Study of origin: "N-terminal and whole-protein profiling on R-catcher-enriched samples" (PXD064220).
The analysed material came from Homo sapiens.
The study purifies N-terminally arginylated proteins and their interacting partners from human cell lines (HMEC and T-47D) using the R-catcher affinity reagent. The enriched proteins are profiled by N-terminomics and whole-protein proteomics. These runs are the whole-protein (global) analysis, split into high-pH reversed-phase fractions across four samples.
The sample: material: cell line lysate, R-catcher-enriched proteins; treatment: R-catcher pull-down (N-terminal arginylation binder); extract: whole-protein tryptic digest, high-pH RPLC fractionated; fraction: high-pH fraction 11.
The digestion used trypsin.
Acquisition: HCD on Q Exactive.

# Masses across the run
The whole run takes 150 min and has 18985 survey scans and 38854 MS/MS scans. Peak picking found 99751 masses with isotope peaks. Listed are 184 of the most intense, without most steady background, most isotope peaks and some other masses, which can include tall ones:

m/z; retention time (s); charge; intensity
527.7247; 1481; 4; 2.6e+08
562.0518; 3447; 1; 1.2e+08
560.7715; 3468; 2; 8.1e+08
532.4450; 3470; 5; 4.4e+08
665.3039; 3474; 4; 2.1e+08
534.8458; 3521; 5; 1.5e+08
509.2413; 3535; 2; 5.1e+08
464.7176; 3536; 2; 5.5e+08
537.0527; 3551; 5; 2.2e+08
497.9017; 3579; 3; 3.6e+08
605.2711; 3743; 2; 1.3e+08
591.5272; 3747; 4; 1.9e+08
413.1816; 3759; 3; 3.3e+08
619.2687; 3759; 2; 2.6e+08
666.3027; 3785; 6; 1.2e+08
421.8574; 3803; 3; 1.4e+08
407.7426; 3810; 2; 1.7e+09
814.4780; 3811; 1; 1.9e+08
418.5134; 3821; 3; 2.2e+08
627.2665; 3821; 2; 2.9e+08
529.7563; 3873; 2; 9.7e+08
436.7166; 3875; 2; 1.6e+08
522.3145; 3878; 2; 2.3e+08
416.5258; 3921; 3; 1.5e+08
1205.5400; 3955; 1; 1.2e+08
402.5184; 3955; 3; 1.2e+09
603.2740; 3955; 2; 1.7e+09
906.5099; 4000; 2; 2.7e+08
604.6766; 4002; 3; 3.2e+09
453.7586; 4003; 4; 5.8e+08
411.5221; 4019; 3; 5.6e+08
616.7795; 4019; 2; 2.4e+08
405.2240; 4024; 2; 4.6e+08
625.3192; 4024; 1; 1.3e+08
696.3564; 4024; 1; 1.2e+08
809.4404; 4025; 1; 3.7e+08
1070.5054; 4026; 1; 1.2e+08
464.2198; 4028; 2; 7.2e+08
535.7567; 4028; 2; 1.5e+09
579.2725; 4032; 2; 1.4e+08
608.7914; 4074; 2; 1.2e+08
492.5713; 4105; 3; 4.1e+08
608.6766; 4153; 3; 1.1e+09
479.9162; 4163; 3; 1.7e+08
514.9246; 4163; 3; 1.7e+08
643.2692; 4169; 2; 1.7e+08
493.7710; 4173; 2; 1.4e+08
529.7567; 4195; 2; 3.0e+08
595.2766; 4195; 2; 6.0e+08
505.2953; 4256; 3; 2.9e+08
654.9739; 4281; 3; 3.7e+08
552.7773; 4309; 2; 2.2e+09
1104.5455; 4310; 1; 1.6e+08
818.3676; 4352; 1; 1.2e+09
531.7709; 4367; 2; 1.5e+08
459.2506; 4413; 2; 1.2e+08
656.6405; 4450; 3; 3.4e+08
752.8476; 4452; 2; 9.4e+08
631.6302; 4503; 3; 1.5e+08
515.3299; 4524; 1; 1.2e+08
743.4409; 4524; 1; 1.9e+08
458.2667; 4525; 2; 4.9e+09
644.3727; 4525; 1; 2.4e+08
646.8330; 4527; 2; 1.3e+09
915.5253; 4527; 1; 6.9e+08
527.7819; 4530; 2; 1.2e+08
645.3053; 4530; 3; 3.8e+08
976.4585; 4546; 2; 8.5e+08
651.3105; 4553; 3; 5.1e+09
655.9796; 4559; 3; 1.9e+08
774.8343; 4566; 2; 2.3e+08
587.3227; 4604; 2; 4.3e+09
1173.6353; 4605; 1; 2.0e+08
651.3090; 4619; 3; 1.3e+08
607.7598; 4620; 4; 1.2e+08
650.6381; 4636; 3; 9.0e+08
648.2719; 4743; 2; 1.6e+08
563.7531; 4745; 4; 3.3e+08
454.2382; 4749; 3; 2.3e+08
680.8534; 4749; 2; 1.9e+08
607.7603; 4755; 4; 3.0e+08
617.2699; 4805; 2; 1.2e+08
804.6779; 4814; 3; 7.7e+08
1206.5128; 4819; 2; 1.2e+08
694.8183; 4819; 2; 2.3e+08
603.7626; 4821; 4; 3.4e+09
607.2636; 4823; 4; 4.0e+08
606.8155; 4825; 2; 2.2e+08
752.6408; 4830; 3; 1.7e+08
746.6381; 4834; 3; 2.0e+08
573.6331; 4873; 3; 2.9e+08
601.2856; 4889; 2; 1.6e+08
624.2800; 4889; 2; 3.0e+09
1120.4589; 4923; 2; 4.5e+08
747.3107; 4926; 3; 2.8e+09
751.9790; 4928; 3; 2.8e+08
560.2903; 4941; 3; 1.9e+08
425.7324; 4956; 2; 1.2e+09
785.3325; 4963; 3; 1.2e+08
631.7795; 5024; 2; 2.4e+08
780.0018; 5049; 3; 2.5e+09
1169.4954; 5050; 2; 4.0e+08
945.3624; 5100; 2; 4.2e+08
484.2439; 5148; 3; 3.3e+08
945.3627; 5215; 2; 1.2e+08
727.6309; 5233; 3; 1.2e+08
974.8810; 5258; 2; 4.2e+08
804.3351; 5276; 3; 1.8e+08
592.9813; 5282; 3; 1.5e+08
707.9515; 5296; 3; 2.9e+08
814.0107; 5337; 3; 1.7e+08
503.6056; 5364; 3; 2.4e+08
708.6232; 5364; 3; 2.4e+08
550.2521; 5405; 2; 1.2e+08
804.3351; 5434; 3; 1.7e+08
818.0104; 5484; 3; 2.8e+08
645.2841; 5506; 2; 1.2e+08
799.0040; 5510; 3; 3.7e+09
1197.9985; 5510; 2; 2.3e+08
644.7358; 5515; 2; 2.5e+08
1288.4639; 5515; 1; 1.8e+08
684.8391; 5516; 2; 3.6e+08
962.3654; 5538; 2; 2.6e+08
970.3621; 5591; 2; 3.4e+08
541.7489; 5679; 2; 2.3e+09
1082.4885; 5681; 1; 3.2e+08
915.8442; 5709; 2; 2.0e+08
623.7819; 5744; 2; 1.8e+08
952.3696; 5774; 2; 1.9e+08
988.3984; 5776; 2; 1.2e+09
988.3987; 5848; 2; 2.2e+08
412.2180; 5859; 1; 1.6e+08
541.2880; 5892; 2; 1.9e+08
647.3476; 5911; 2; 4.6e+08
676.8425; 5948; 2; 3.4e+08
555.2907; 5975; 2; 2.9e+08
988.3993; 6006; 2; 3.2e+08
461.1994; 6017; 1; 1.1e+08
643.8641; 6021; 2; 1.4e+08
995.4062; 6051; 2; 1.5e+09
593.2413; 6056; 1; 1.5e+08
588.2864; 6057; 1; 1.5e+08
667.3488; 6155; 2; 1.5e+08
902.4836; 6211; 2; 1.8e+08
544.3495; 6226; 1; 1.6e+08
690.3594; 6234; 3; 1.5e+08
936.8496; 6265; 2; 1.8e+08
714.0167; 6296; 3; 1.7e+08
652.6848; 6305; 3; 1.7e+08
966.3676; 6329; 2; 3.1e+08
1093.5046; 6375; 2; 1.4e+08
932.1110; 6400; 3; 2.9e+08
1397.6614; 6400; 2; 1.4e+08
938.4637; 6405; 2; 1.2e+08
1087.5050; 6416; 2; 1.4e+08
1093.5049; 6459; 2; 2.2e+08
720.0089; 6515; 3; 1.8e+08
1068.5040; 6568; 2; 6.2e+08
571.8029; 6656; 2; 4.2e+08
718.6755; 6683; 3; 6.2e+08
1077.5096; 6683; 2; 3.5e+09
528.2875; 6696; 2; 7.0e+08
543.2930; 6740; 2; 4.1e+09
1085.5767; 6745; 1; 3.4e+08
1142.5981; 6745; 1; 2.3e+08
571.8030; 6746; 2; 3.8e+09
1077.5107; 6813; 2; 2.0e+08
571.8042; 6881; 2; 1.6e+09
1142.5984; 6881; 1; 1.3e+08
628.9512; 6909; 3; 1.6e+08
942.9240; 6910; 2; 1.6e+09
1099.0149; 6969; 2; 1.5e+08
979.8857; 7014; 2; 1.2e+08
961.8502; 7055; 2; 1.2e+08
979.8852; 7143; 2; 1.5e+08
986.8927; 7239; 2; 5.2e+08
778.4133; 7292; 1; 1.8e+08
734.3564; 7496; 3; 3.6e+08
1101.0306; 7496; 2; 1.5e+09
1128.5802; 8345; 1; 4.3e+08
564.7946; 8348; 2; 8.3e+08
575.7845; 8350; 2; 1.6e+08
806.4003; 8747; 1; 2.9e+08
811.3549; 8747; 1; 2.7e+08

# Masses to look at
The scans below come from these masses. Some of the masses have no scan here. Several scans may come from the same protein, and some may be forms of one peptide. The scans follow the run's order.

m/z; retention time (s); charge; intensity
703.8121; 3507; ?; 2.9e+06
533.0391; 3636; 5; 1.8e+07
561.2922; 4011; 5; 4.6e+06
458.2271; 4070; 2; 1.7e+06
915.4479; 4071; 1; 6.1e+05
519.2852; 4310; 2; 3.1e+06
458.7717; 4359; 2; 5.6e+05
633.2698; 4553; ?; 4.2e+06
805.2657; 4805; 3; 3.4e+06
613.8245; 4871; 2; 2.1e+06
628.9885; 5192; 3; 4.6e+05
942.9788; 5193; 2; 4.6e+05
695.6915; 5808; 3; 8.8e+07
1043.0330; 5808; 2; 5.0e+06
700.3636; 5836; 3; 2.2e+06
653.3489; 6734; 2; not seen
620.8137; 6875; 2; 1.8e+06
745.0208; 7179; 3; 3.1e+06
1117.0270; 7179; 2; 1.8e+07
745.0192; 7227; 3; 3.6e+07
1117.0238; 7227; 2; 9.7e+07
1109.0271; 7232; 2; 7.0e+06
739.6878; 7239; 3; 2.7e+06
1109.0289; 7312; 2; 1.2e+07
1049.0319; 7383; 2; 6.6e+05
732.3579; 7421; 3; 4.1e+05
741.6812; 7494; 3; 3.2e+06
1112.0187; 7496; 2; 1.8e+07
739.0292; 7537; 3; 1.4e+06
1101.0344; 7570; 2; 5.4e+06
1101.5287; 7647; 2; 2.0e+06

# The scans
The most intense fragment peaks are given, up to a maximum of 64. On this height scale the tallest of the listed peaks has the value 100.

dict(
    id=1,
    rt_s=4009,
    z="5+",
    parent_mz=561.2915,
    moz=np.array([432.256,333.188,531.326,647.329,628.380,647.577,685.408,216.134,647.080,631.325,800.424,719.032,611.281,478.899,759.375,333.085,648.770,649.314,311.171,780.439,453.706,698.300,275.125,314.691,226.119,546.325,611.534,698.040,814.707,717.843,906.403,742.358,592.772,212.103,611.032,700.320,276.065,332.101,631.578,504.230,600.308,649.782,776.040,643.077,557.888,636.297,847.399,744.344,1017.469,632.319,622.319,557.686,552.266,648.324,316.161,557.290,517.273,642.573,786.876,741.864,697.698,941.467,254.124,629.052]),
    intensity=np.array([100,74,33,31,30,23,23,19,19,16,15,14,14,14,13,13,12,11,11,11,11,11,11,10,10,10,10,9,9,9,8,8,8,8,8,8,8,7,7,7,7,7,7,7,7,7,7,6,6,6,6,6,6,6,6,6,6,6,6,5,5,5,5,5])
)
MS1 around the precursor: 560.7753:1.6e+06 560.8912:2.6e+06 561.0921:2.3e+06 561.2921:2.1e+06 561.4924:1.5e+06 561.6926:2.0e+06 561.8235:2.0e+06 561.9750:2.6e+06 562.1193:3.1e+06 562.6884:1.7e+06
Top hit: SKTSNKPLM[Oxidation]IIHHLDEC[Carbamidomethyl]PHSQALK via the M+2 peak, 65%; else SKTSN[Deamidated]KPLM[Oxidation]IIHHLDEC[Carbamidomethyl]PHSQALK via the M+1 peak, 10%
The extra dalton could be deamidation or an isotope peak.
From: Anterior gradient protein 2 homolog (AGR2, O95994), if the peptide is right
Assigned peaks, assuming the first: 216.13 is b2, 333.19 is y6-H2O^2, 478.90 is y12^3, 546.33 is y5, 557.29 is precursor-H2O^5, 592.77 is y10^2, 649.31 is y11^2, 717.84 is y12^2, 719.03 is y18^3, 780.44 is y7

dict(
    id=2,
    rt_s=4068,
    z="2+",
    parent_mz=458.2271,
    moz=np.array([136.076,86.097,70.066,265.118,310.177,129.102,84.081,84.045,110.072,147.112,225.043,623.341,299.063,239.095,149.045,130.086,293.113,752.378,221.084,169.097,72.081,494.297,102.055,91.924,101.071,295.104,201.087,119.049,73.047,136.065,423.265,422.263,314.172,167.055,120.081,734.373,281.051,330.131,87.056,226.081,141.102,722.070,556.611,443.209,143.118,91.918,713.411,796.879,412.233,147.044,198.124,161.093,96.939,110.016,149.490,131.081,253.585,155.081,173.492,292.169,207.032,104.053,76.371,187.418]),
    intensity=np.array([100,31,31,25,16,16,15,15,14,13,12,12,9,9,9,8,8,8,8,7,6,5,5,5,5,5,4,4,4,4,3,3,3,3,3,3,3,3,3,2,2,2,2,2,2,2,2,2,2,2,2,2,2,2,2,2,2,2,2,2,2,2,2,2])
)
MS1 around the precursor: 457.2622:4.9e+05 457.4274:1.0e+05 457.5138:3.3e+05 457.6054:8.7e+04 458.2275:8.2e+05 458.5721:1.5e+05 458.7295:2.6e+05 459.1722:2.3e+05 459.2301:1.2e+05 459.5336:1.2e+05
Top hit: YEEALYK, 99%
From: Anterior gradient protein 2 homolog (AGR2, O95994)
Assigned peaks: 84.05 is imm E-H2O, 84.08 is imm K-NH3, 86.10 is imm L/I, 102.06 is imm E, 129.10 is y1-H2O, 130.09 is y1-NH3, 136.08 is imm Y, 147.11 is y1, 201.09 is int. EA, 265.12 is a2, 293.11 is b2, 310.18 is y2, 314.17 is int. EAL, 330.13 is int. EEA, 423.27 is y3, 494.30 is y4, 623.34 is y5, 734.37 is y6-H2O, 752.38 is y6

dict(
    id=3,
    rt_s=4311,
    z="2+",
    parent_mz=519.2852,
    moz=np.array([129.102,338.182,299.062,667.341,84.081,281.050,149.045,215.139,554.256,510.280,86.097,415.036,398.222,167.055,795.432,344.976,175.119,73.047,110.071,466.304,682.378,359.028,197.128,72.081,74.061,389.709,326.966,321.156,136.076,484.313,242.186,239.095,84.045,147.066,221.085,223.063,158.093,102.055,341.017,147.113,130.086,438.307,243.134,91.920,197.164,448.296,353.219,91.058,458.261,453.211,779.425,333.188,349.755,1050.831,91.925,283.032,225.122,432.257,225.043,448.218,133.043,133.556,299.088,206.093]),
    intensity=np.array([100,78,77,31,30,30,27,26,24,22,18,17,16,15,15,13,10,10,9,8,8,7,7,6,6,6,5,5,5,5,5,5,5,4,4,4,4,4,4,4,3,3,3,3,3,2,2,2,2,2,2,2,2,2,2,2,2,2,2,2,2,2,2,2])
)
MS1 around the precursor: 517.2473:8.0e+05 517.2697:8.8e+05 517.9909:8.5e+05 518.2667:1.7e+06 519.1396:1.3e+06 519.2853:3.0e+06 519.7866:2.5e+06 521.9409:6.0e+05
Top hit: ELKLTDYR, 99%
From: Peroxiredoxin-4 (PRDX4, Q13162)
Assigned peaks: 74.06 is imm T, 84.05 is imm E-H2O, 84.08 is imm K-NH3, 86.10 is imm L/I, 102.06 is a1, 136.08 is imm Y, 158.09 is y1-NH3, 175.12 is y1, 215.14 is a2, 225.12 is b2-H2O, 242.19 is int. LK, 243.13 is b2, 321.16 is y2-NH3, 338.18 is y2, 353.22 is b3-H2O, 389.71 is y6-NH3^2, 398.22 is y6^2, 453.21 is y3, 458.26 is int. KLTD, 466.30 is b4-H2O, 484.31 is b4, 510.28 is precursor-H2O^2, 554.26 is y4, 667.34 is y5, 682.38 is b6-H2O, 795.43 is y6

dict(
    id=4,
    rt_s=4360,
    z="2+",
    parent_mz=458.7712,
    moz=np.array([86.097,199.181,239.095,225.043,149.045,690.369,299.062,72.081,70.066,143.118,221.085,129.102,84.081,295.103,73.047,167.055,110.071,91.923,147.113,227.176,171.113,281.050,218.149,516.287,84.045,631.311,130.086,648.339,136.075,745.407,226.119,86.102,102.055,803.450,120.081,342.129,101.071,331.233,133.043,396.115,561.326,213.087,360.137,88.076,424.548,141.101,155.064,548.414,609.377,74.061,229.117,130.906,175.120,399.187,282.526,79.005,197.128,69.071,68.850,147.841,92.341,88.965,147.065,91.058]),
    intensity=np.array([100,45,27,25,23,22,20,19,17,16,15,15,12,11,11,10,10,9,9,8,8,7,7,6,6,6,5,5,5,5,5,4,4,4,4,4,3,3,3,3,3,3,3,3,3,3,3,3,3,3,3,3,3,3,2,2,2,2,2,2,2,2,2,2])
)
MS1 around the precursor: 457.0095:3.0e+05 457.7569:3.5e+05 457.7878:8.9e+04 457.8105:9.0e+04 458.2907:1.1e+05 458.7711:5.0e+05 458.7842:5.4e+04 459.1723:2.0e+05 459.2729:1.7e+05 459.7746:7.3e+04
Top hit: LIETELAK, 98%
From: Microtubule cross-linking factor 2 (MTCL2, O94964)
Assigned peaks: 74.06 is imm T, 84.05 is imm E-H2O, 84.08 is imm K-NH3, 86.10 is imm L/I, 102.06 is imm E, 129.10 is y1-H2O, 130.09 is y1-NH3, 147.11 is y1, 199.18 is a2, 218.15 is y2, 227.18 is b2, 331.23 is y3, 342.13 is int. ETE-H2O, 360.14 is int. ETE, 561.33 is y5, 690.37 is y6, 803.45 is y7

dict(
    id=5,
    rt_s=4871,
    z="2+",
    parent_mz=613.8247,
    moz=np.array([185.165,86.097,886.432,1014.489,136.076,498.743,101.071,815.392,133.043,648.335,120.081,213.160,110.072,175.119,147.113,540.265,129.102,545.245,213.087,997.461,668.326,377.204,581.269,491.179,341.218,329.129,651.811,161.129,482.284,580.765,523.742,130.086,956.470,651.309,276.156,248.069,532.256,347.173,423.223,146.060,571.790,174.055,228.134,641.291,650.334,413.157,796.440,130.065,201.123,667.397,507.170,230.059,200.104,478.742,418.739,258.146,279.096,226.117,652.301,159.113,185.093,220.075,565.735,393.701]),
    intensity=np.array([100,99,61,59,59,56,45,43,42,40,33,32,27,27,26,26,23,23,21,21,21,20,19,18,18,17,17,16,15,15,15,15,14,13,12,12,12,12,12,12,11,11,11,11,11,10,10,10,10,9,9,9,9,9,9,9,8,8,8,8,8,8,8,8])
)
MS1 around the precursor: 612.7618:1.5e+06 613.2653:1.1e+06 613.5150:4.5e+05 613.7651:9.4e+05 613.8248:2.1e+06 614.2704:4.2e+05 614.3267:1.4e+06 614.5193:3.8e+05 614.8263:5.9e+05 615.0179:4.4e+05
Top hit: no reliable match

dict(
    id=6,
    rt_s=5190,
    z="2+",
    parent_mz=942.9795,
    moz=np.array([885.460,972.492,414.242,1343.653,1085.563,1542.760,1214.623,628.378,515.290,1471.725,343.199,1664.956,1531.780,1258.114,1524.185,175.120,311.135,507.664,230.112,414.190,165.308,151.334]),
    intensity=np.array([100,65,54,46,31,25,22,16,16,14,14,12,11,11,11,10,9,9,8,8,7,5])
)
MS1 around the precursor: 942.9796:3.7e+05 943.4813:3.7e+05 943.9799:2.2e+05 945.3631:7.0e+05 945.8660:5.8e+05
Top hit: ITQAQEELSPC[Carbamidomethyl]LTPAAR, 99%
From: Protein phosphatase 1 regulatory subunit 15A (PPP1R15A, O75807)
Assigned peaks: 175.12 is y1, 230.11 is int. TQ, 343.20 is b3, 414.24 is b4, 515.29 is y5, 628.38 is y6, 885.46 is y8, 972.49 is y9, 1085.56 is y10, 1214.62 is y11, 1343.65 is y12, 1471.73 is b13, 1542.76 is y14

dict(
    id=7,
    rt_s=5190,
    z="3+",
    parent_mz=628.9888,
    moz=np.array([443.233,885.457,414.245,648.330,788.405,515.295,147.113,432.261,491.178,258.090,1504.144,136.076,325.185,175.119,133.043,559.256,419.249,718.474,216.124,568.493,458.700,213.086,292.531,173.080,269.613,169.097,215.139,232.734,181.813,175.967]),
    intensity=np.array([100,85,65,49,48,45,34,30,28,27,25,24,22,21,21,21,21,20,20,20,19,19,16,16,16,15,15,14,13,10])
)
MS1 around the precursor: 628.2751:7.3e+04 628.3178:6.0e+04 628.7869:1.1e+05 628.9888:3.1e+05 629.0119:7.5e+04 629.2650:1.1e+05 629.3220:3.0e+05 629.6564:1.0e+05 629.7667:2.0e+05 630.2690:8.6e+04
Same neutral mass as scan 6, at another charge and at about the same time. Recurring here: scan 6's y1, y5 and y8.
Top hit: ITQAQEELSPC[Carbamidomethyl]LTPAAR, 90%
From: Protein phosphatase 1 regulatory subunit 15A (PPP1R15A, O75807)
Assigned peaks: 133.04 is imm C(cam), 169.10 is int. PA, 175.12 is y1, 215.14 is b2, 258.09 is int. PC[Carbamidomethyl], 325.19 is b3-H2O, 414.25 is y4, 443.23 is y8^2, 515.30 is y5, 788.41 is y7, 885.46 is y8

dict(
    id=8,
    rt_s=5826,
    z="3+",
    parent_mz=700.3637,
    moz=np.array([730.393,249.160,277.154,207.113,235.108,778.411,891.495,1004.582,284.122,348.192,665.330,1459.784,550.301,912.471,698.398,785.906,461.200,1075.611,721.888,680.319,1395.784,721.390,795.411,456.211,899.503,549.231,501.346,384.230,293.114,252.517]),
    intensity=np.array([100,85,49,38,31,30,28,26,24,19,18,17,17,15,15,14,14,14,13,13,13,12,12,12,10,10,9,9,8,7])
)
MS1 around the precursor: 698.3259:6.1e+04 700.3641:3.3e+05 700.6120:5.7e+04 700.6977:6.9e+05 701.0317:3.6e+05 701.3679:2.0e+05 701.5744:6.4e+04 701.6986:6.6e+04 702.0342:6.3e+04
Top hit: LYAYEPADTALLLDNM[Oxidation]K[Methyl]K, 70%; else LYAYEPADTALLLD[Methyl]NM[Oxidation]KK, 10%; else LYAYEPADTALLLDNM[Oxidation]KK[Methyl], 5%
Same sequence; the site is what is uncertain.
From: Anterior gradient protein 2 homolog (AGR2, O95994)
Assigned peaks, assuming the first: 207.11 is int. YA-CO, 235.11 is int. YA, 249.16 is a2, 277.15 is b2, 284.12 is int. PAD, 293.11 is int. YE, 348.19 is b3, 456.21 is int. PADTA, 461.20 is int. AYEP, 550.30 is y4, 665.33 is y5, 698.40 is y13-CH4SO^2, 721.39 is y13-H2O^2, 721.89 is y13-NH3^2, 730.39 is y13^2, 778.41 is y6, 785.91 is y14-H2O^2, 891.50 is y7, 1004.58 is y8, 1075.61 is y9, 1395.78 is y13-CH4SO, 1459.78 is y13

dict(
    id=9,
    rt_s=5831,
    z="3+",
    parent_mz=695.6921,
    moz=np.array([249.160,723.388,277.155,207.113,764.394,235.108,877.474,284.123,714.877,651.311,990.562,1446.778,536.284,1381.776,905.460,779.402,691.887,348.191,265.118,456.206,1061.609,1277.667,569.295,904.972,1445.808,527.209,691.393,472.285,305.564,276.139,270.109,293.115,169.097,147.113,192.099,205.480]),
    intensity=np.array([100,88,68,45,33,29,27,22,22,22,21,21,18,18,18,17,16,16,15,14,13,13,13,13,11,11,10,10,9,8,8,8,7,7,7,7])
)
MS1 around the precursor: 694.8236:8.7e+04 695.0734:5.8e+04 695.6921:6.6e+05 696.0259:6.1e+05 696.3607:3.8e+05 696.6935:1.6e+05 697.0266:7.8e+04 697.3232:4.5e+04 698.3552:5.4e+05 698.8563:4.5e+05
Top hit: LYAYEPADTALLLDNM[Oxidation]KK, 99%
From: Anterior gradient protein 2 homolog (AGR2, O95994)
Assigned peaks: 147.11 is y1, 169.10 is int. PA, 207.11 is int. YA-CO, 235.11 is int. YA, 249.16 is a2, 276.14 is int. M[Oxidation]K, 277.16 is b2, 284.12 is int. PAD, 348.19 is b3, 456.21 is int. PADTA, 472.29 is y4-CH4SO, 527.21 is int. YAYE, 536.28 is y4, 569.30 is int. PADTAL, 651.31 is y5, 714.88 is y13-NH3^2, 723.39 is y13^2, 764.39 is y6, 779.40 is y14-NH3^2, 877.47 is y7, 904.97 is y16^2, 990.56 is y8, 1061.61 is y9, 1277.67 is y11

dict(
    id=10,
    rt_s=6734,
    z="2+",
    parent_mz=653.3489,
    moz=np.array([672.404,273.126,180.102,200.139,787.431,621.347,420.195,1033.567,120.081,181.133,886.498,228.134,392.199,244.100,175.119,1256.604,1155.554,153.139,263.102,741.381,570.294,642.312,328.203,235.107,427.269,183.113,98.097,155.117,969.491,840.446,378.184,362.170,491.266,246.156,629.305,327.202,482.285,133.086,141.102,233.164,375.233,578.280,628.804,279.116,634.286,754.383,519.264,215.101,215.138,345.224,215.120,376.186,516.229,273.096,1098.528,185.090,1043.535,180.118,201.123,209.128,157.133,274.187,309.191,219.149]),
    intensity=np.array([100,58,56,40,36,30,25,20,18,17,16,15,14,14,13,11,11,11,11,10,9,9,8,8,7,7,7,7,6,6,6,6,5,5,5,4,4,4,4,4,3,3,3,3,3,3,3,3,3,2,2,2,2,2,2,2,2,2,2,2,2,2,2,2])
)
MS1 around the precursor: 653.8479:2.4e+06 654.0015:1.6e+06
Top hit: [Formyl]-IMFVDPSLTVR, 85%
From: Anterior gradient protein 2 homolog (AGR2, O95994) (or a close relative)
Assigned peaks: 120.08 is imm F, 175.12 is y1, 183.11 is int. SL-H2O, 185.09 is int. PS, 201.12 is int. SL, 215.10 is int. VD, 215.14 is int. LT, 273.13 is b2, 274.19 is y2, 279.12 is int. MF, 362.17 is int. FVD, 375.23 is y3, 378.18 is int. MFV, 392.20 is a3, 420.20 is b3, 491.27 is a4, 519.26 is b4, 634.29 is b5, 672.40 is y6, 787.43 is y7, 886.50 is y8, 1033.57 is y9

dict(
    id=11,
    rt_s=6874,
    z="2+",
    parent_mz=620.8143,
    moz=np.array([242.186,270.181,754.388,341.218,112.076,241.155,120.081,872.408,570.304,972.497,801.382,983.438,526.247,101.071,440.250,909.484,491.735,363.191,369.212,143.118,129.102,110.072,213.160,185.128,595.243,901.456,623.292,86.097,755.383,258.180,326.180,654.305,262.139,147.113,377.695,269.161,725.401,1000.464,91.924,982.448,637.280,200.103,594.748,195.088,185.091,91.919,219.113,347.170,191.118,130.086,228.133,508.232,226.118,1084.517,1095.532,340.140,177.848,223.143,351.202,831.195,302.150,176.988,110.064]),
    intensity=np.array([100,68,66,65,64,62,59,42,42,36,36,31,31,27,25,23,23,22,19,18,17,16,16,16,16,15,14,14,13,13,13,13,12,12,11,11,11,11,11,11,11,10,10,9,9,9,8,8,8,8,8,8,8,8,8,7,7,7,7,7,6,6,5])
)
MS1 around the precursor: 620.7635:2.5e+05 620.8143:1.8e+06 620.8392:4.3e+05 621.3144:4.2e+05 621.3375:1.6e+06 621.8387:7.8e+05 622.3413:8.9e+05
Top hit: [Formyl]-LVQAFQYTDK, 85%
From: Peroxiredoxin-4 (PRDX4, Q13162)
Assigned peaks: 86.10 is imm L/I, 101.07 is imm Q, 120.08 is imm F, 129.10 is y1-H2O, 130.09 is y1-NH3, 147.11 is y1, 191.12 is int. AF-CO, 200.10 is int. QA, 213.16 is a2, 219.11 is int. AF, 223.14 is b2-H2O, 228.13 is int. VQ, 241.16 is b2, 262.14 is y2, 341.22 is a3, 347.17 is int. QAF, 351.20 is b3-H2O, 363.19 is y3, 369.21 is b3, 440.25 is b4, 491.74 is y8-H2O^2, 508.23 is y4-H2O, 526.25 is y4, 637.28 is y5-NH3, 654.31 is y5, 801.38 is y6, 872.41 is y7, 982.45 is y8-H2O, 983.44 is y8-NH3, 1000.46 is y8

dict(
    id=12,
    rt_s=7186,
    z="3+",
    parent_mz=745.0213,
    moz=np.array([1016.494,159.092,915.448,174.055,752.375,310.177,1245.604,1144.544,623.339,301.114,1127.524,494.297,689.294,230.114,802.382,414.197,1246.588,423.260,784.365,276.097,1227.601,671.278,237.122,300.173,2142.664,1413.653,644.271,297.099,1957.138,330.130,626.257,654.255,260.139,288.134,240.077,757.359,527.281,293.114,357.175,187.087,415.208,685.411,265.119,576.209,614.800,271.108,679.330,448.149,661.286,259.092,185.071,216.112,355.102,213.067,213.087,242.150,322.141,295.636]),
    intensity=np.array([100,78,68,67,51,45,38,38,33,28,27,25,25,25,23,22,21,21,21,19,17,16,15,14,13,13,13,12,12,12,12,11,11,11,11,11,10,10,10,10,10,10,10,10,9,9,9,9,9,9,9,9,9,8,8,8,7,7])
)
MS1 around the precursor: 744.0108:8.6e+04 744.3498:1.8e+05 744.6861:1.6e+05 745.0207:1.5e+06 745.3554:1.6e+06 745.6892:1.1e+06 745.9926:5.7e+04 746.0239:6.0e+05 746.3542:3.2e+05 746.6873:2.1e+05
Relative to scan 2, this peptide measures about 1317.60 Da heavier. The peaks in common include scan 2's y2, y3, y4, y5 and y6.
Top hit: GW[Dioxidation]GDQLIWTQTYEEALYK, 90%
From: Anterior gradient protein 2 homolog (AGR2, O95994)
Assigned peaks: 159.09 is imm W, 230.11 is int. TQ, 237.12 is int. TY-CO, 242.15 is int. QL, 259.09 is int. EE, 260.14 is int. WT-CO, 265.12 is int. TY, 276.10 is b2, 288.13 is int. WT, 293.11 is int. YE, 300.17 is int. IW, 301.11 is int. GDQ, 310.18 is y2, 330.13 is int. EEA, 357.18 is int. DQL, 414.20 is int. GDQL, 423.26 is y3, 448.15 is b4, 494.30 is y4, 576.21 is b5, 614.80 is y10-NH3^2, 623.34 is y5, 671.28 is b6-H2O, 689.29 is b6, 752.38 is y6, 784.37 is b7-H2O, 802.38 is b7, 915.45 is y7, 1016.49 is y8, 1127.52 is y9-NH3, 1144.54 is y9, 1227.60 is y10-H2O, 1245.60 is y10, 1413.65 is y11-H2O

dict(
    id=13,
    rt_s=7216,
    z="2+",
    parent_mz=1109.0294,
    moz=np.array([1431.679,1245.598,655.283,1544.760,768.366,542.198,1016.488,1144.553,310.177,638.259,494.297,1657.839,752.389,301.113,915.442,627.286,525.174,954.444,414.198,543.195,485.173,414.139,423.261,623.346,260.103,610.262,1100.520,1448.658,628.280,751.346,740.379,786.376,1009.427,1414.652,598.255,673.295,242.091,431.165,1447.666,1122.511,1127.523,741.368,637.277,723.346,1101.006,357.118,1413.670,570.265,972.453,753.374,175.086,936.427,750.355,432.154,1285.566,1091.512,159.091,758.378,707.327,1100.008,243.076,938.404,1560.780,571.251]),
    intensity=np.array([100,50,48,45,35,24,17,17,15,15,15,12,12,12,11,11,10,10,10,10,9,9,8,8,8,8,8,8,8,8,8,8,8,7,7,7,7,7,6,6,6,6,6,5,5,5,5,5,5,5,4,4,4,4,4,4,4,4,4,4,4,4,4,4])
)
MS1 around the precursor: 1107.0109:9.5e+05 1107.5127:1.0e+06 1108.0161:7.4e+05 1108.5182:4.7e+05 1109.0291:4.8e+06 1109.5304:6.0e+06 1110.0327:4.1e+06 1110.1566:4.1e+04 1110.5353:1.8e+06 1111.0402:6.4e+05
Relative to scan 12, the neutral mass is about 16.00 Da lighter. The peaks in common include that scan's y3, y4, y5, y6, y7, y8, y9 and y10. Moved by the same mass: that scan's b2 to 260.10, b4 to 432.15, b6 to 673.30, b7 to 786.38.
Top hit: GW[Oxidation]GDQLIWTQTYEEALYK, 75%
From: Anterior gradient protein 2 homolog (AGR2, O95994), if the peptide is right
Assigned peaks: 159.09 is imm W, 242.09 is b2-H2O, 260.10 is b2, 301.11 is int. GDQ, 310.18 is y2, 414.14 is b4-H2O, 414.20 is int. GDQL, 423.26 is y3, 432.15 is b4, 494.30 is y4, 542.20 is b5-H2O, 623.35 is y5, 655.28 is b6-H2O, 673.30 is b6, 707.33 is y11-H2O^2, 752.39 is y6, 758.38 is a7, 768.37 is b7-H2O, 786.38 is b7, 915.44 is y7, 954.44 is b8-H2O, 972.45 is b8, 1016.49 is y8, 1100.01 is precursor-H2O^2, 1100.52 is precursor-NH3^2, 1127.52 is y9-NH3, 1144.55 is y9, 1245.60 is y10, 1285.57 is b11-NH3, 1413.67 is y11-H2O, 1414.65 is y11-NH3, 1431.68 is y11, 1447.67 is b12-H2O, 1448.66 is b12-NH3, 1544.76 is y12, 1657.84 is y13

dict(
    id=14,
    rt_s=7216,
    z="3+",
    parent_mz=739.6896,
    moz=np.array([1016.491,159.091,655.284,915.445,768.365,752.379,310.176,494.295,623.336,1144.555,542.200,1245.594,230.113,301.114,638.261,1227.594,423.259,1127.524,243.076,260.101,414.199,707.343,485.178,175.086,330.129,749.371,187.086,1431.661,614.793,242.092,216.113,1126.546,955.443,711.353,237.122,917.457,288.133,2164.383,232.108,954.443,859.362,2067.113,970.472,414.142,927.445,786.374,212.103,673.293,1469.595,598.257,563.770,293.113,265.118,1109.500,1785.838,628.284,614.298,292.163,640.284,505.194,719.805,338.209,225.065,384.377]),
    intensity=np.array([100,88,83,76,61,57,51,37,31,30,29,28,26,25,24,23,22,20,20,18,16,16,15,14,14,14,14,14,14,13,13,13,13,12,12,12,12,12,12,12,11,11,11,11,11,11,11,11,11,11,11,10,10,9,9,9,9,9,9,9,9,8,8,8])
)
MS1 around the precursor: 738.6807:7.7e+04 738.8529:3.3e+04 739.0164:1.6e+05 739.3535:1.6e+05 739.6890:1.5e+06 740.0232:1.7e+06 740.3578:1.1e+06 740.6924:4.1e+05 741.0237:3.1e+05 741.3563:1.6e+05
Against scan 12, this peptide measures about 16.00 Da lighter. The peaks in common include that scan's y3, y4, y5, y6, y7, y8, y9 and y10. Moved by the same mass: that scan's b2 to 260.10, b6 to 673.29, b7 to 786.37.
Top hit: GW[Oxidation]GDQLIWTQTYEEALYK, 75%
From: Anterior gradient protein 2 homolog (AGR2, O95994), if the peptide is right
Assigned peaks: 159.09 is imm W, 212.10 is int. TQ-H2O, 230.11 is int. TQ, 232.11 is a2, 237.12 is int. TY-CO, 242.09 is b2-H2O, 260.10 is b2, 265.12 is int. TY, 288.13 is int. WT, 292.16 is y2-H2O, 293.11 is int. YE, 301.11 is int. GDQ, 310.18 is y2, 330.13 is int. EEA, 414.14 is b4-H2O, 414.20 is int. GDQL, 423.26 is y3, 494.30 is y4, 542.20 is b5-H2O, 563.77 is y9-H2O^2, 614.30 is y10-H2O^2, 614.79 is y10-NH3^2, 623.34 is y5, 655.28 is b6-H2O, 673.29 is b6, 707.34 is y11-H2O^2, 752.38 is y6, 768.37 is b7-H2O, 786.37 is b7, 915.45 is y7, 954.44 is b8-H2O, 955.44 is b8-H2O M+1, 970.47 is y16-H2O^2, 1016.49 is y8, 1126.55 is y9-H2O, 1127.52 is y9-NH3, 1144.56 is y9, 1227.59 is y10-H2O, 1245.59 is y10, 1431.66 is y11

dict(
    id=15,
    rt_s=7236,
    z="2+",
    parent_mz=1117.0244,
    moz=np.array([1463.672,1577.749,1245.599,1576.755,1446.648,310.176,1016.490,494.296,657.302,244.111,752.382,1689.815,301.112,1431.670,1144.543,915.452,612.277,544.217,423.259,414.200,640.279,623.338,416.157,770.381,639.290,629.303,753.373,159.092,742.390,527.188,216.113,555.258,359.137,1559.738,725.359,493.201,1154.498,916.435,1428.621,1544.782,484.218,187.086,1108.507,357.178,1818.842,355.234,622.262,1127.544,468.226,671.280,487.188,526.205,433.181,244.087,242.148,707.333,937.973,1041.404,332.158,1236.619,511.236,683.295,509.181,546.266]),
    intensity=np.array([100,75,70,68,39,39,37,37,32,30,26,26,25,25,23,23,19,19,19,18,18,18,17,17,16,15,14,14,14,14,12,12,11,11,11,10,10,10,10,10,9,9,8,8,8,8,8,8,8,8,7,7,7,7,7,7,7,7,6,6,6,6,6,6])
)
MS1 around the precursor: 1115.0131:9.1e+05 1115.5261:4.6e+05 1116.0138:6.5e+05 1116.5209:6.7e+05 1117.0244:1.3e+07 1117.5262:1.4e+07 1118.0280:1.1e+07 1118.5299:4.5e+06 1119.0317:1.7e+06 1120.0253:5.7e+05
Same neutral mass as scan 12, in a different charge state. A modification may sit on another residue here, which would move the fragments between the two sites. Recurring here: scan 12's y3, y4, y5, y6, y7, y8, y9 and y10.
Top hit: GWGDQLIW[Dioxidation]TQTYEEALYK, 90%
From: Anterior gradient protein 2 homolog (AGR2, O95994)
Assigned peaks: 159.09 is imm W, 216.11 is a2, 242.15 is int. QL, 244.11 is b2, 301.11 is int. GDQ, 310.18 is y2, 332.16 is int. IW[Dioxidation], 355.23 is int. QLI, 357.18 is int. DQL, 359.14 is int. WGD, 414.20 is int. GDQL, 416.16 is b4, 423.26 is y3, 494.30 is y4, 526.21 is b5-H2O, 527.19 is b5-NH3, 544.22 is b5, 623.34 is y5, 629.30 is a6, 639.29 is b6-H2O, 640.28 is b6-NH3, 657.30 is b6, 742.39 is a7, 752.38 is y6, 770.38 is b7, 915.45 is y7, 1016.49 is y8, 1108.51 is precursor-NH3^2, 1127.54 is y9-NH3, 1144.54 is y9, 1245.60 is y10, 1446.65 is y11-NH3, 1463.67 is y11, 1559.74 is y12-NH3, 1576.76 is y12, 1577.75 is y12 M+1, 1689.82 is y13

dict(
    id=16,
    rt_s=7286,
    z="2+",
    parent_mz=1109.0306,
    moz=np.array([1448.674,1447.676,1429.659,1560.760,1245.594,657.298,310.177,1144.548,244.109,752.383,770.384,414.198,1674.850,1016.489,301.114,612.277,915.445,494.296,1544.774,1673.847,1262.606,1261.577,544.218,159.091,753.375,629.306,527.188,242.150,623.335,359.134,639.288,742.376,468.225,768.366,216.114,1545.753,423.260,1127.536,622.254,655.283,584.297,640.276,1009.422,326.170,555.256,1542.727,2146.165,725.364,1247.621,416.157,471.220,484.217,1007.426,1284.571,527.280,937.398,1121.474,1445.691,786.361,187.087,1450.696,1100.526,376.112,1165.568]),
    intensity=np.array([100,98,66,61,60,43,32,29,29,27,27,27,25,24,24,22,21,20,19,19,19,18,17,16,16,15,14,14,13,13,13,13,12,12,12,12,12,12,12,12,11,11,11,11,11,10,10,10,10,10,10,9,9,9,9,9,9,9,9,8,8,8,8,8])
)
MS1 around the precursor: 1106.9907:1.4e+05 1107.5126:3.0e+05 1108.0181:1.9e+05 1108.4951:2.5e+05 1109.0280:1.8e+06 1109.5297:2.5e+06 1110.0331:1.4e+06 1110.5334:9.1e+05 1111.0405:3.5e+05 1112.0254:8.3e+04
Against scan 15, the neutral mass is about 15.99 Da lighter. Recurring here: scan 15's y3, y4, y5, y6, y7, y8, y9 and y10. Moved by the same mass: scan 15's y11 to 1447.68, y12 to 1560.76, y13 to 1673.85.
Top hit: GWGDQLIW[Oxidation]TQTYEEALYK, 75%
From: Anterior gradient protein 2 homolog (AGR2, O95994), if the peptide is right
Assigned peaks: 159.09 is imm W, 216.11 is a2, 242.15 is int. QL, 244.11 is b2, 301.11 is int. GDQ, 310.18 is y2, 359.13 is int. WGD, 414.20 is int. GDQL, 416.16 is b4, 423.26 is y3, 494.30 is y4, 527.19 is b5-NH3, 544.22 is b5, 623.34 is y5, 629.31 is a6, 639.29 is b6-H2O, 640.28 is b6-NH3, 657.30 is b6, 752.38 is y6, 770.38 is b7, 915.45 is y7, 1016.49 is y8, 1100.53 is precursor-NH3^2, 1127.54 is y9-NH3, 1144.55 is y9, 1245.59 is y10, 1429.66 is y11-H2O, 1447.68 is y11, 1448.67 is y11 M+1, 1542.73 is y12-H2O, 1560.76 is y12, 1673.85 is y13, 1674.85 is y13 M+1

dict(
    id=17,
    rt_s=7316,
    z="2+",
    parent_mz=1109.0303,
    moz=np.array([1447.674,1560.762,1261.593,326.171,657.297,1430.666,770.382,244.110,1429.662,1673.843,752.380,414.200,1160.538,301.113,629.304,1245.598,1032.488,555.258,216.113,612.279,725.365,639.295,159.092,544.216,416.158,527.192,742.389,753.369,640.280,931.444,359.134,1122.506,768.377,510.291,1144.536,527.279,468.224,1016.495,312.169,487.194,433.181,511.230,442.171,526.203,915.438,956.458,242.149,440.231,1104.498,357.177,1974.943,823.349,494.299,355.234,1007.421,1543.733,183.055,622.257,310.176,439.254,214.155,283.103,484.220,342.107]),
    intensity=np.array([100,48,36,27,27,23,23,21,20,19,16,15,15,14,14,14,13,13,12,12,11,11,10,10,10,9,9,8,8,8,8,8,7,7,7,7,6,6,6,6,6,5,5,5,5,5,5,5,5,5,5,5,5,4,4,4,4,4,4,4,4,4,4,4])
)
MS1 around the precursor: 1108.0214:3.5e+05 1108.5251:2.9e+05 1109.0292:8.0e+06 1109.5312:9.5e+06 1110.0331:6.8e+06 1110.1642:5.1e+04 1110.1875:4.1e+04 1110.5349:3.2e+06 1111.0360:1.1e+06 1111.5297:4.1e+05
Top hit: no confident match

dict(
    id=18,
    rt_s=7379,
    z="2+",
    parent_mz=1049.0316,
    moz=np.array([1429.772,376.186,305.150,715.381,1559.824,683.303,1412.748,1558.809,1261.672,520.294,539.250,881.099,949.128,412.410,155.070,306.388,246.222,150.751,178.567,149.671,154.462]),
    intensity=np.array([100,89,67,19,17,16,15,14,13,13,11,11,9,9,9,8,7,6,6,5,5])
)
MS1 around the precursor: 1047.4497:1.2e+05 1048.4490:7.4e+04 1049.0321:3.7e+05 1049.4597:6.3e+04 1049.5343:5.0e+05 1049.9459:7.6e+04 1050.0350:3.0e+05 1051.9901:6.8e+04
Top hit: [Formyl]-LYAYEPADTALLLDNMKK, 40%
From: Anterior gradient protein 2 homolog (AGR2, O95994), if the peptide is right
Assigned peaks: 305.15 is b2, 376.19 is b3, 520.29 is y4, 539.25 is b4, 715.38 is y13^2, 1261.67 is y11, 1412.75 is y13-NH3, 1429.77 is y13, 1558.81 is y14, 1559.82 is y14 M+1

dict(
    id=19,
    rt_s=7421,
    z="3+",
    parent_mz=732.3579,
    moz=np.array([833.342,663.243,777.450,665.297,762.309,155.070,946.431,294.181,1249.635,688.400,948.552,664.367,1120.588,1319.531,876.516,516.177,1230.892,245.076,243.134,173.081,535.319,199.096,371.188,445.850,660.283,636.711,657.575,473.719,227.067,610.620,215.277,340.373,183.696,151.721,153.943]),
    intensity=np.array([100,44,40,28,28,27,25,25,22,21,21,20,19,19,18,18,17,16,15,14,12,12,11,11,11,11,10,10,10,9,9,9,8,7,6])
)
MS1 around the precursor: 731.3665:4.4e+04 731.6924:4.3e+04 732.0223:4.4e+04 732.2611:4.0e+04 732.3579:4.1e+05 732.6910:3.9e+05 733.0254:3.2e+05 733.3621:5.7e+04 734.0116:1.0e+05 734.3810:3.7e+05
Top hit: REM[Oxidation]DDVAIEDEVLEQLFK, 99%
From: Nibrin (NBN, O60934)
Assigned peaks: 227.07 is int. ED-H2O, 243.13 is int. IE, 245.08 is int. ED, 294.18 is y2, 473.72 is b8^2, 535.32 is y4, 660.28 is b11^2, 663.24 is b5, 664.37 is y5, 762.31 is b6, 777.45 is y6, 833.34 is b7, 876.52 is y7, 946.43 is b8, 1120.59 is y9, 1249.64 is y10, 1319.53 is b11

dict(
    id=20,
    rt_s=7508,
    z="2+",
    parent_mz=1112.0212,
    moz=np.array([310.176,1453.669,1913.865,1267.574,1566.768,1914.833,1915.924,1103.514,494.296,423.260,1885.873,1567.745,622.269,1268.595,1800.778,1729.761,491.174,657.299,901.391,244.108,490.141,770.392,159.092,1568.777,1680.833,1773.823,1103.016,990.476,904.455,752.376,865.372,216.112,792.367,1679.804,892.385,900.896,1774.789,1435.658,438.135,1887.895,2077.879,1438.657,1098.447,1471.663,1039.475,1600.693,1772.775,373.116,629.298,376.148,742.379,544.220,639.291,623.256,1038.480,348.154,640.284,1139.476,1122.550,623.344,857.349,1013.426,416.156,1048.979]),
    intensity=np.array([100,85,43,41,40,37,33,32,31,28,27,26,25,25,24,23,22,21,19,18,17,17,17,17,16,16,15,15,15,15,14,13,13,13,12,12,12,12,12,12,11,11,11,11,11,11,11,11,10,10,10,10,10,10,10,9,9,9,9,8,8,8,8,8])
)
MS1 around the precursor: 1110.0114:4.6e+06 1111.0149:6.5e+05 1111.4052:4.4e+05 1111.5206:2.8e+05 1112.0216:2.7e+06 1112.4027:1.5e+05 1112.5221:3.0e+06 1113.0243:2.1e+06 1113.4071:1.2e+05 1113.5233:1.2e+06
Compared with scan 15, this peptide measures about 10.01 Da lighter. The peaks in common include that scan's b4, b5, b6, b7, y2, y3, y4 and y5. Moved by the same mass: that scan's y11 to 1453.67, y12 to 1566.77, y13 to 1679.80.
Top hit: GWGDQLIWTQTYEEALYK, carrying a sodium ion in place of a proton (+21.982 Da) at an undetermined site, 90%
From: Anterior gradient protein 2 homolog (AGR2, O95994)
Assigned peaks: 159.09 is imm W, 216.11 is a2, 244.11 is b2, 310.18 is y2, 416.16 is b4, 423.26 is y3, 494.30 is y4, 544.22 is b5, 623.34 is y5, 639.29 is b6-H2O, 640.28 is b6-NH3, 657.30 is b6, 752.38 is b7-H2O, 770.39 is b7, 904.46 is y14^2, 990.48 is y16^2, 1038.48 is y8, 1039.48 is y8 M+1, 1103.02 is precursor-H2O^2, 1103.51 is precursor-NH3^2, 1267.57 is y10, 1268.60 is b11-H2O, 1435.66 is y11-H2O, 1453.67 is y11, 1566.77 is y12, 1600.69 is b13, 1679.80 is y13, 1729.76 is b14, 1800.78 is b15, 1885.87 is a16, 1913.87 is b16

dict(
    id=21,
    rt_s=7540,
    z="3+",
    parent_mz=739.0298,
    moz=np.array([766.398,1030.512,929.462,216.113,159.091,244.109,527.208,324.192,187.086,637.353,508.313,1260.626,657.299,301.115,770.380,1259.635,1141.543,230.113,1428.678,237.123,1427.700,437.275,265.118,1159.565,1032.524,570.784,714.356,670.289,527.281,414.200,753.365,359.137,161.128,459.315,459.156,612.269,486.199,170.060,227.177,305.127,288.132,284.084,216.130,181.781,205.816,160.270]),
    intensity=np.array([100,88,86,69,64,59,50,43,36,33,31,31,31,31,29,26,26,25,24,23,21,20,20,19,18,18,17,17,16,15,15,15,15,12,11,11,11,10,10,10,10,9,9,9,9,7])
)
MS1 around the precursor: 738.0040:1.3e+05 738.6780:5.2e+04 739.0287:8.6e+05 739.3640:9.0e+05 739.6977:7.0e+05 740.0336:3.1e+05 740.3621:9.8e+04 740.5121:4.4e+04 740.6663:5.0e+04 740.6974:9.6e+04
Top hit: none found

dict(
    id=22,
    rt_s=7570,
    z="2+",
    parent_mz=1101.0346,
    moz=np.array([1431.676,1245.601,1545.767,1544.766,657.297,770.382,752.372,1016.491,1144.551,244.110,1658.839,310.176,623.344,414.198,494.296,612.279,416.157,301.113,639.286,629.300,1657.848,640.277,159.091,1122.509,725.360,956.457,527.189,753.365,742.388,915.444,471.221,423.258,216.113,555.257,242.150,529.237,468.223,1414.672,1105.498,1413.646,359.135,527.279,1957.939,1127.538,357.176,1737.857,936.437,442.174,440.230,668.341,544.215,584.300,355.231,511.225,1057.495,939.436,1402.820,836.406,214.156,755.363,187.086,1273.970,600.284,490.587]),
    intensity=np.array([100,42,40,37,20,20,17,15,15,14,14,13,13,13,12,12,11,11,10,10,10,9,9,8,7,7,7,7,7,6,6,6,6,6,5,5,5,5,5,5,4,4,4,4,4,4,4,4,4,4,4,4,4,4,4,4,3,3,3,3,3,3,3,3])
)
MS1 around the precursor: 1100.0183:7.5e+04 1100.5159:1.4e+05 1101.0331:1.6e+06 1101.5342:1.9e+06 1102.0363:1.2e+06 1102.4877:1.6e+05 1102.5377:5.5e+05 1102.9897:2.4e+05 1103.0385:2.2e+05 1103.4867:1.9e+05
Compared with scan 20, this peptide measures about 21.97 Da lighter. The peaks in common include scan 20's b4, b5, b6, b7, y2, y3, y4 and y5. Moved by the same mass: that scan's y8 to 1016.49, y10 to 1245.60, y11 to 1431.68, y12 to 1544.77, y13 to 1657.85.
Top hit: GWGDQLIWTQTYEEALYK, 98%
From: Anterior gradient protein 2 homolog (AGR2, O95994)
Assigned peaks: 159.09 is imm W, 214.16 is int. QL-CO, 216.11 is a2, 242.15 is int. QL, 244.11 is b2, 301.11 is int. GDQ, 310.18 is y2, 355.23 is int. QLI, 357.18 is int. DQL, 359.14 is int. WGD, 414.20 is int. GDQL, 416.16 is b4, 423.26 is y3, 494.30 is y4, 527.19 is b5-NH3, 544.22 is b5, 623.34 is y5, 629.30 is a6, 639.29 is b6-H2O, 640.28 is b6-NH3, 657.30 is b6, 742.39 is a7, 752.37 is y6, 753.37 is b7-NH3, 770.38 is b7, 915.44 is y7, 939.44 is b8-NH3, 956.46 is b8, 1016.49 is y8, 1057.50 is b9, 1127.54 is y9-NH3, 1144.55 is y9, 1245.60 is y10, 1431.68 is y11, 1544.77 is y12, 1545.77 is y12 M+1, 1657.85 is y13, 1658.84 is y13 M+1, 1957.94 is y16

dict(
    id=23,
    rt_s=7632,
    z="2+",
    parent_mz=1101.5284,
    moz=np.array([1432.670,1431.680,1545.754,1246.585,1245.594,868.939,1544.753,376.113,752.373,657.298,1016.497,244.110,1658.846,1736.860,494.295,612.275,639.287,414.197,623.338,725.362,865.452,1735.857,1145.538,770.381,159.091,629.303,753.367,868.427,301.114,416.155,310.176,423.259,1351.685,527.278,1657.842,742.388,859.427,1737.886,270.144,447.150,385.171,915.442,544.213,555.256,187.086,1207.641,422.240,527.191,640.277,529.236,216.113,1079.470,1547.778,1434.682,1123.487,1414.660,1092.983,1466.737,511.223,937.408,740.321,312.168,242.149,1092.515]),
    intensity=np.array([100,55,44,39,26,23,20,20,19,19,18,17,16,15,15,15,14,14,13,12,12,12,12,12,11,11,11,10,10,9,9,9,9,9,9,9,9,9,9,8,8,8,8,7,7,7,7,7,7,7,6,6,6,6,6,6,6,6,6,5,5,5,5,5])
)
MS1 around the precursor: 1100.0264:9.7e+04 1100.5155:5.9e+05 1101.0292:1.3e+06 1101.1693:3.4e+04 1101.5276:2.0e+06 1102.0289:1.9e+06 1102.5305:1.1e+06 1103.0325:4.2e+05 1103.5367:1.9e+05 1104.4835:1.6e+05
Compared with scan 22, the neutral mass is about 0.99 Da heavier. Shared peaks include scan 22's b7, y2, y3, y4, y5, y6, y7 and y8. Moved by the same mass: scan 22's y9 to 1145.54, y10 to 1246.59, y11 to 1432.67, y12 to 1545.75, y13 to 1658.85.
Top hit: GWGDQLIWTQ[Deamidated]TYEEALYK, 90%; else GWGDQLIWTQTYEEALYK via the M+1 peak, 5%
The extra dalton could be deamidation or an isotope peak.
From: Anterior gradient protein 2 homolog (AGR2, O95994)
Assigned peaks, assuming the first: 159.09 is imm W, 216.11 is a2, 242.15 is int. QL, 244.11 is b2, 301.11 is int. GDQ, 310.18 is y2, 414.20 is int. GDQL, 416.16 is b4, 423.26 is y3, 494.30 is y4, 527.19 is b5-NH3, 544.21 is b5, 623.34 is y5, 629.30 is a6, 639.29 is b6-H2O, 640.28 is b6-NH3, 657.30 is b6, 742.39 is a7, 752.37 is y6, 753.37 is b7-NH3, 770.38 is b7, 915.44 is y7, 1016.50 is y8, 1092.52 is precursor-H2O^2, 1145.54 is y9, 1246.59 is y10, 1414.66 is y11-H2O, 1432.67 is y11, 1545.75 is y12, 1658.85 is y13

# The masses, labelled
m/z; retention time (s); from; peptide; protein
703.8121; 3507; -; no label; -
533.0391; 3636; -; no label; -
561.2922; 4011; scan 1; SKTSNKPLM[Oxidation]IIHHLDEC[Carbamidomethyl]PHSQALK via the M+2 peak (uncertain); AGR2, if the peptide is right
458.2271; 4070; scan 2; YEEALYK; AGR2
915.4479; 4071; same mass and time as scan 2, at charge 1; YEEALYK; AGR2
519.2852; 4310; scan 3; ELKLTDYR; PRDX4
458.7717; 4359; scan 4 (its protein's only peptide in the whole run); LIETELAK; MTCL2 (rests on one peptide)
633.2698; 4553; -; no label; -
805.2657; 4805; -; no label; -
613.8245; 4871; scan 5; no label; -
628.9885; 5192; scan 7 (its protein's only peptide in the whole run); ITQAQEELSPC[Carbamidomethyl]LTPAAR; PPP1R15A (rests on one peptide)
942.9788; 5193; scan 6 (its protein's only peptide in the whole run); ITQAQEELSPC[Carbamidomethyl]LTPAAR; PPP1R15A (rests on one peptide)
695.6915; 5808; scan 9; LYAYEPADTALLLDNM[Oxidation]KK; AGR2
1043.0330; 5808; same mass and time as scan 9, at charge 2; LYAYEPADTALLLDNM[Oxidation]KK; AGR2
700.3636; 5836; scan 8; LYAYEPADTALLLDNM[Oxidation]K[Methyl]K (site uncertain); AGR2
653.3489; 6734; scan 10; [Formyl]-IMFVDPSLTVR; AGR2 (or a close relative)
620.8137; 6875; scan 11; [Formyl]-LVQAFQYTDK; PRDX4
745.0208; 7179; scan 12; GW[Dioxidation]GDQLIWTQTYEEALYK; AGR2
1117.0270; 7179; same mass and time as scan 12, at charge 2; GW[Dioxidation]GDQLIWTQTYEEALYK; AGR2
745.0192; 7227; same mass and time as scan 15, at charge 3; GWGDQLIW[Dioxidation]TQTYEEALYK; AGR2
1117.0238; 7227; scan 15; GWGDQLIW[Dioxidation]TQTYEEALYK; AGR2
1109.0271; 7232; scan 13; GW[Oxidation]GDQLIWTQTYEEALYK (uncertain); AGR2, if the peptide is right
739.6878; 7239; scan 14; GW[Oxidation]GDQLIWTQTYEEALYK (uncertain); AGR2, if the peptide is right
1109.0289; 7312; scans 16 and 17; GWGDQLIW[Oxidation]TQTYEEALYK (uncertain); AGR2, if the peptide is right
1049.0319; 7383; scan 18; [Formyl]-LYAYEPADTALLLDNMKK (only a guess); AGR2, if the peptide is right
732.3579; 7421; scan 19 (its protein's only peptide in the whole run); REM[Oxidation]DDVAIEDEVLEQLFK; NBN (rests on one peptide)
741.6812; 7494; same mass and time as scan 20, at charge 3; GWGDQLIWTQTYEEALYK, carrying a sodium ion in place of a proton (+21.982 Da) at an undetermined site; AGR2
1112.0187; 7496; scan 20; GWGDQLIWTQTYEEALYK with a sodium ion in place of a proton (+21.982 Da); the site is not settled; AGR2
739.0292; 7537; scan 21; no label; -
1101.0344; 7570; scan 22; GWGDQLIWTQTYEEALYK; AGR2
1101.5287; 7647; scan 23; GWGDQLIWTQ[Deamidated]TYEEALYK; AGR2

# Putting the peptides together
- Scans 2, 8, 9, 10, 12, 15, 20, 22 and 23: 4 peptides of Anterior gradient protein 2 homolog (AGR2, O95994). These scans cover residues 47-64, 128-138 and 149-166 of its 175 residues. 1 of the peptides could also come from a close relative. Scans 1, 13, 14, 16 and 18 may belong here too.
- Scans 3 and 11: 2 peptides of Peroxiredoxin-4 (PRDX4, Q13162). These scans cover residues 100-107 and 231-240 of its 271 residues.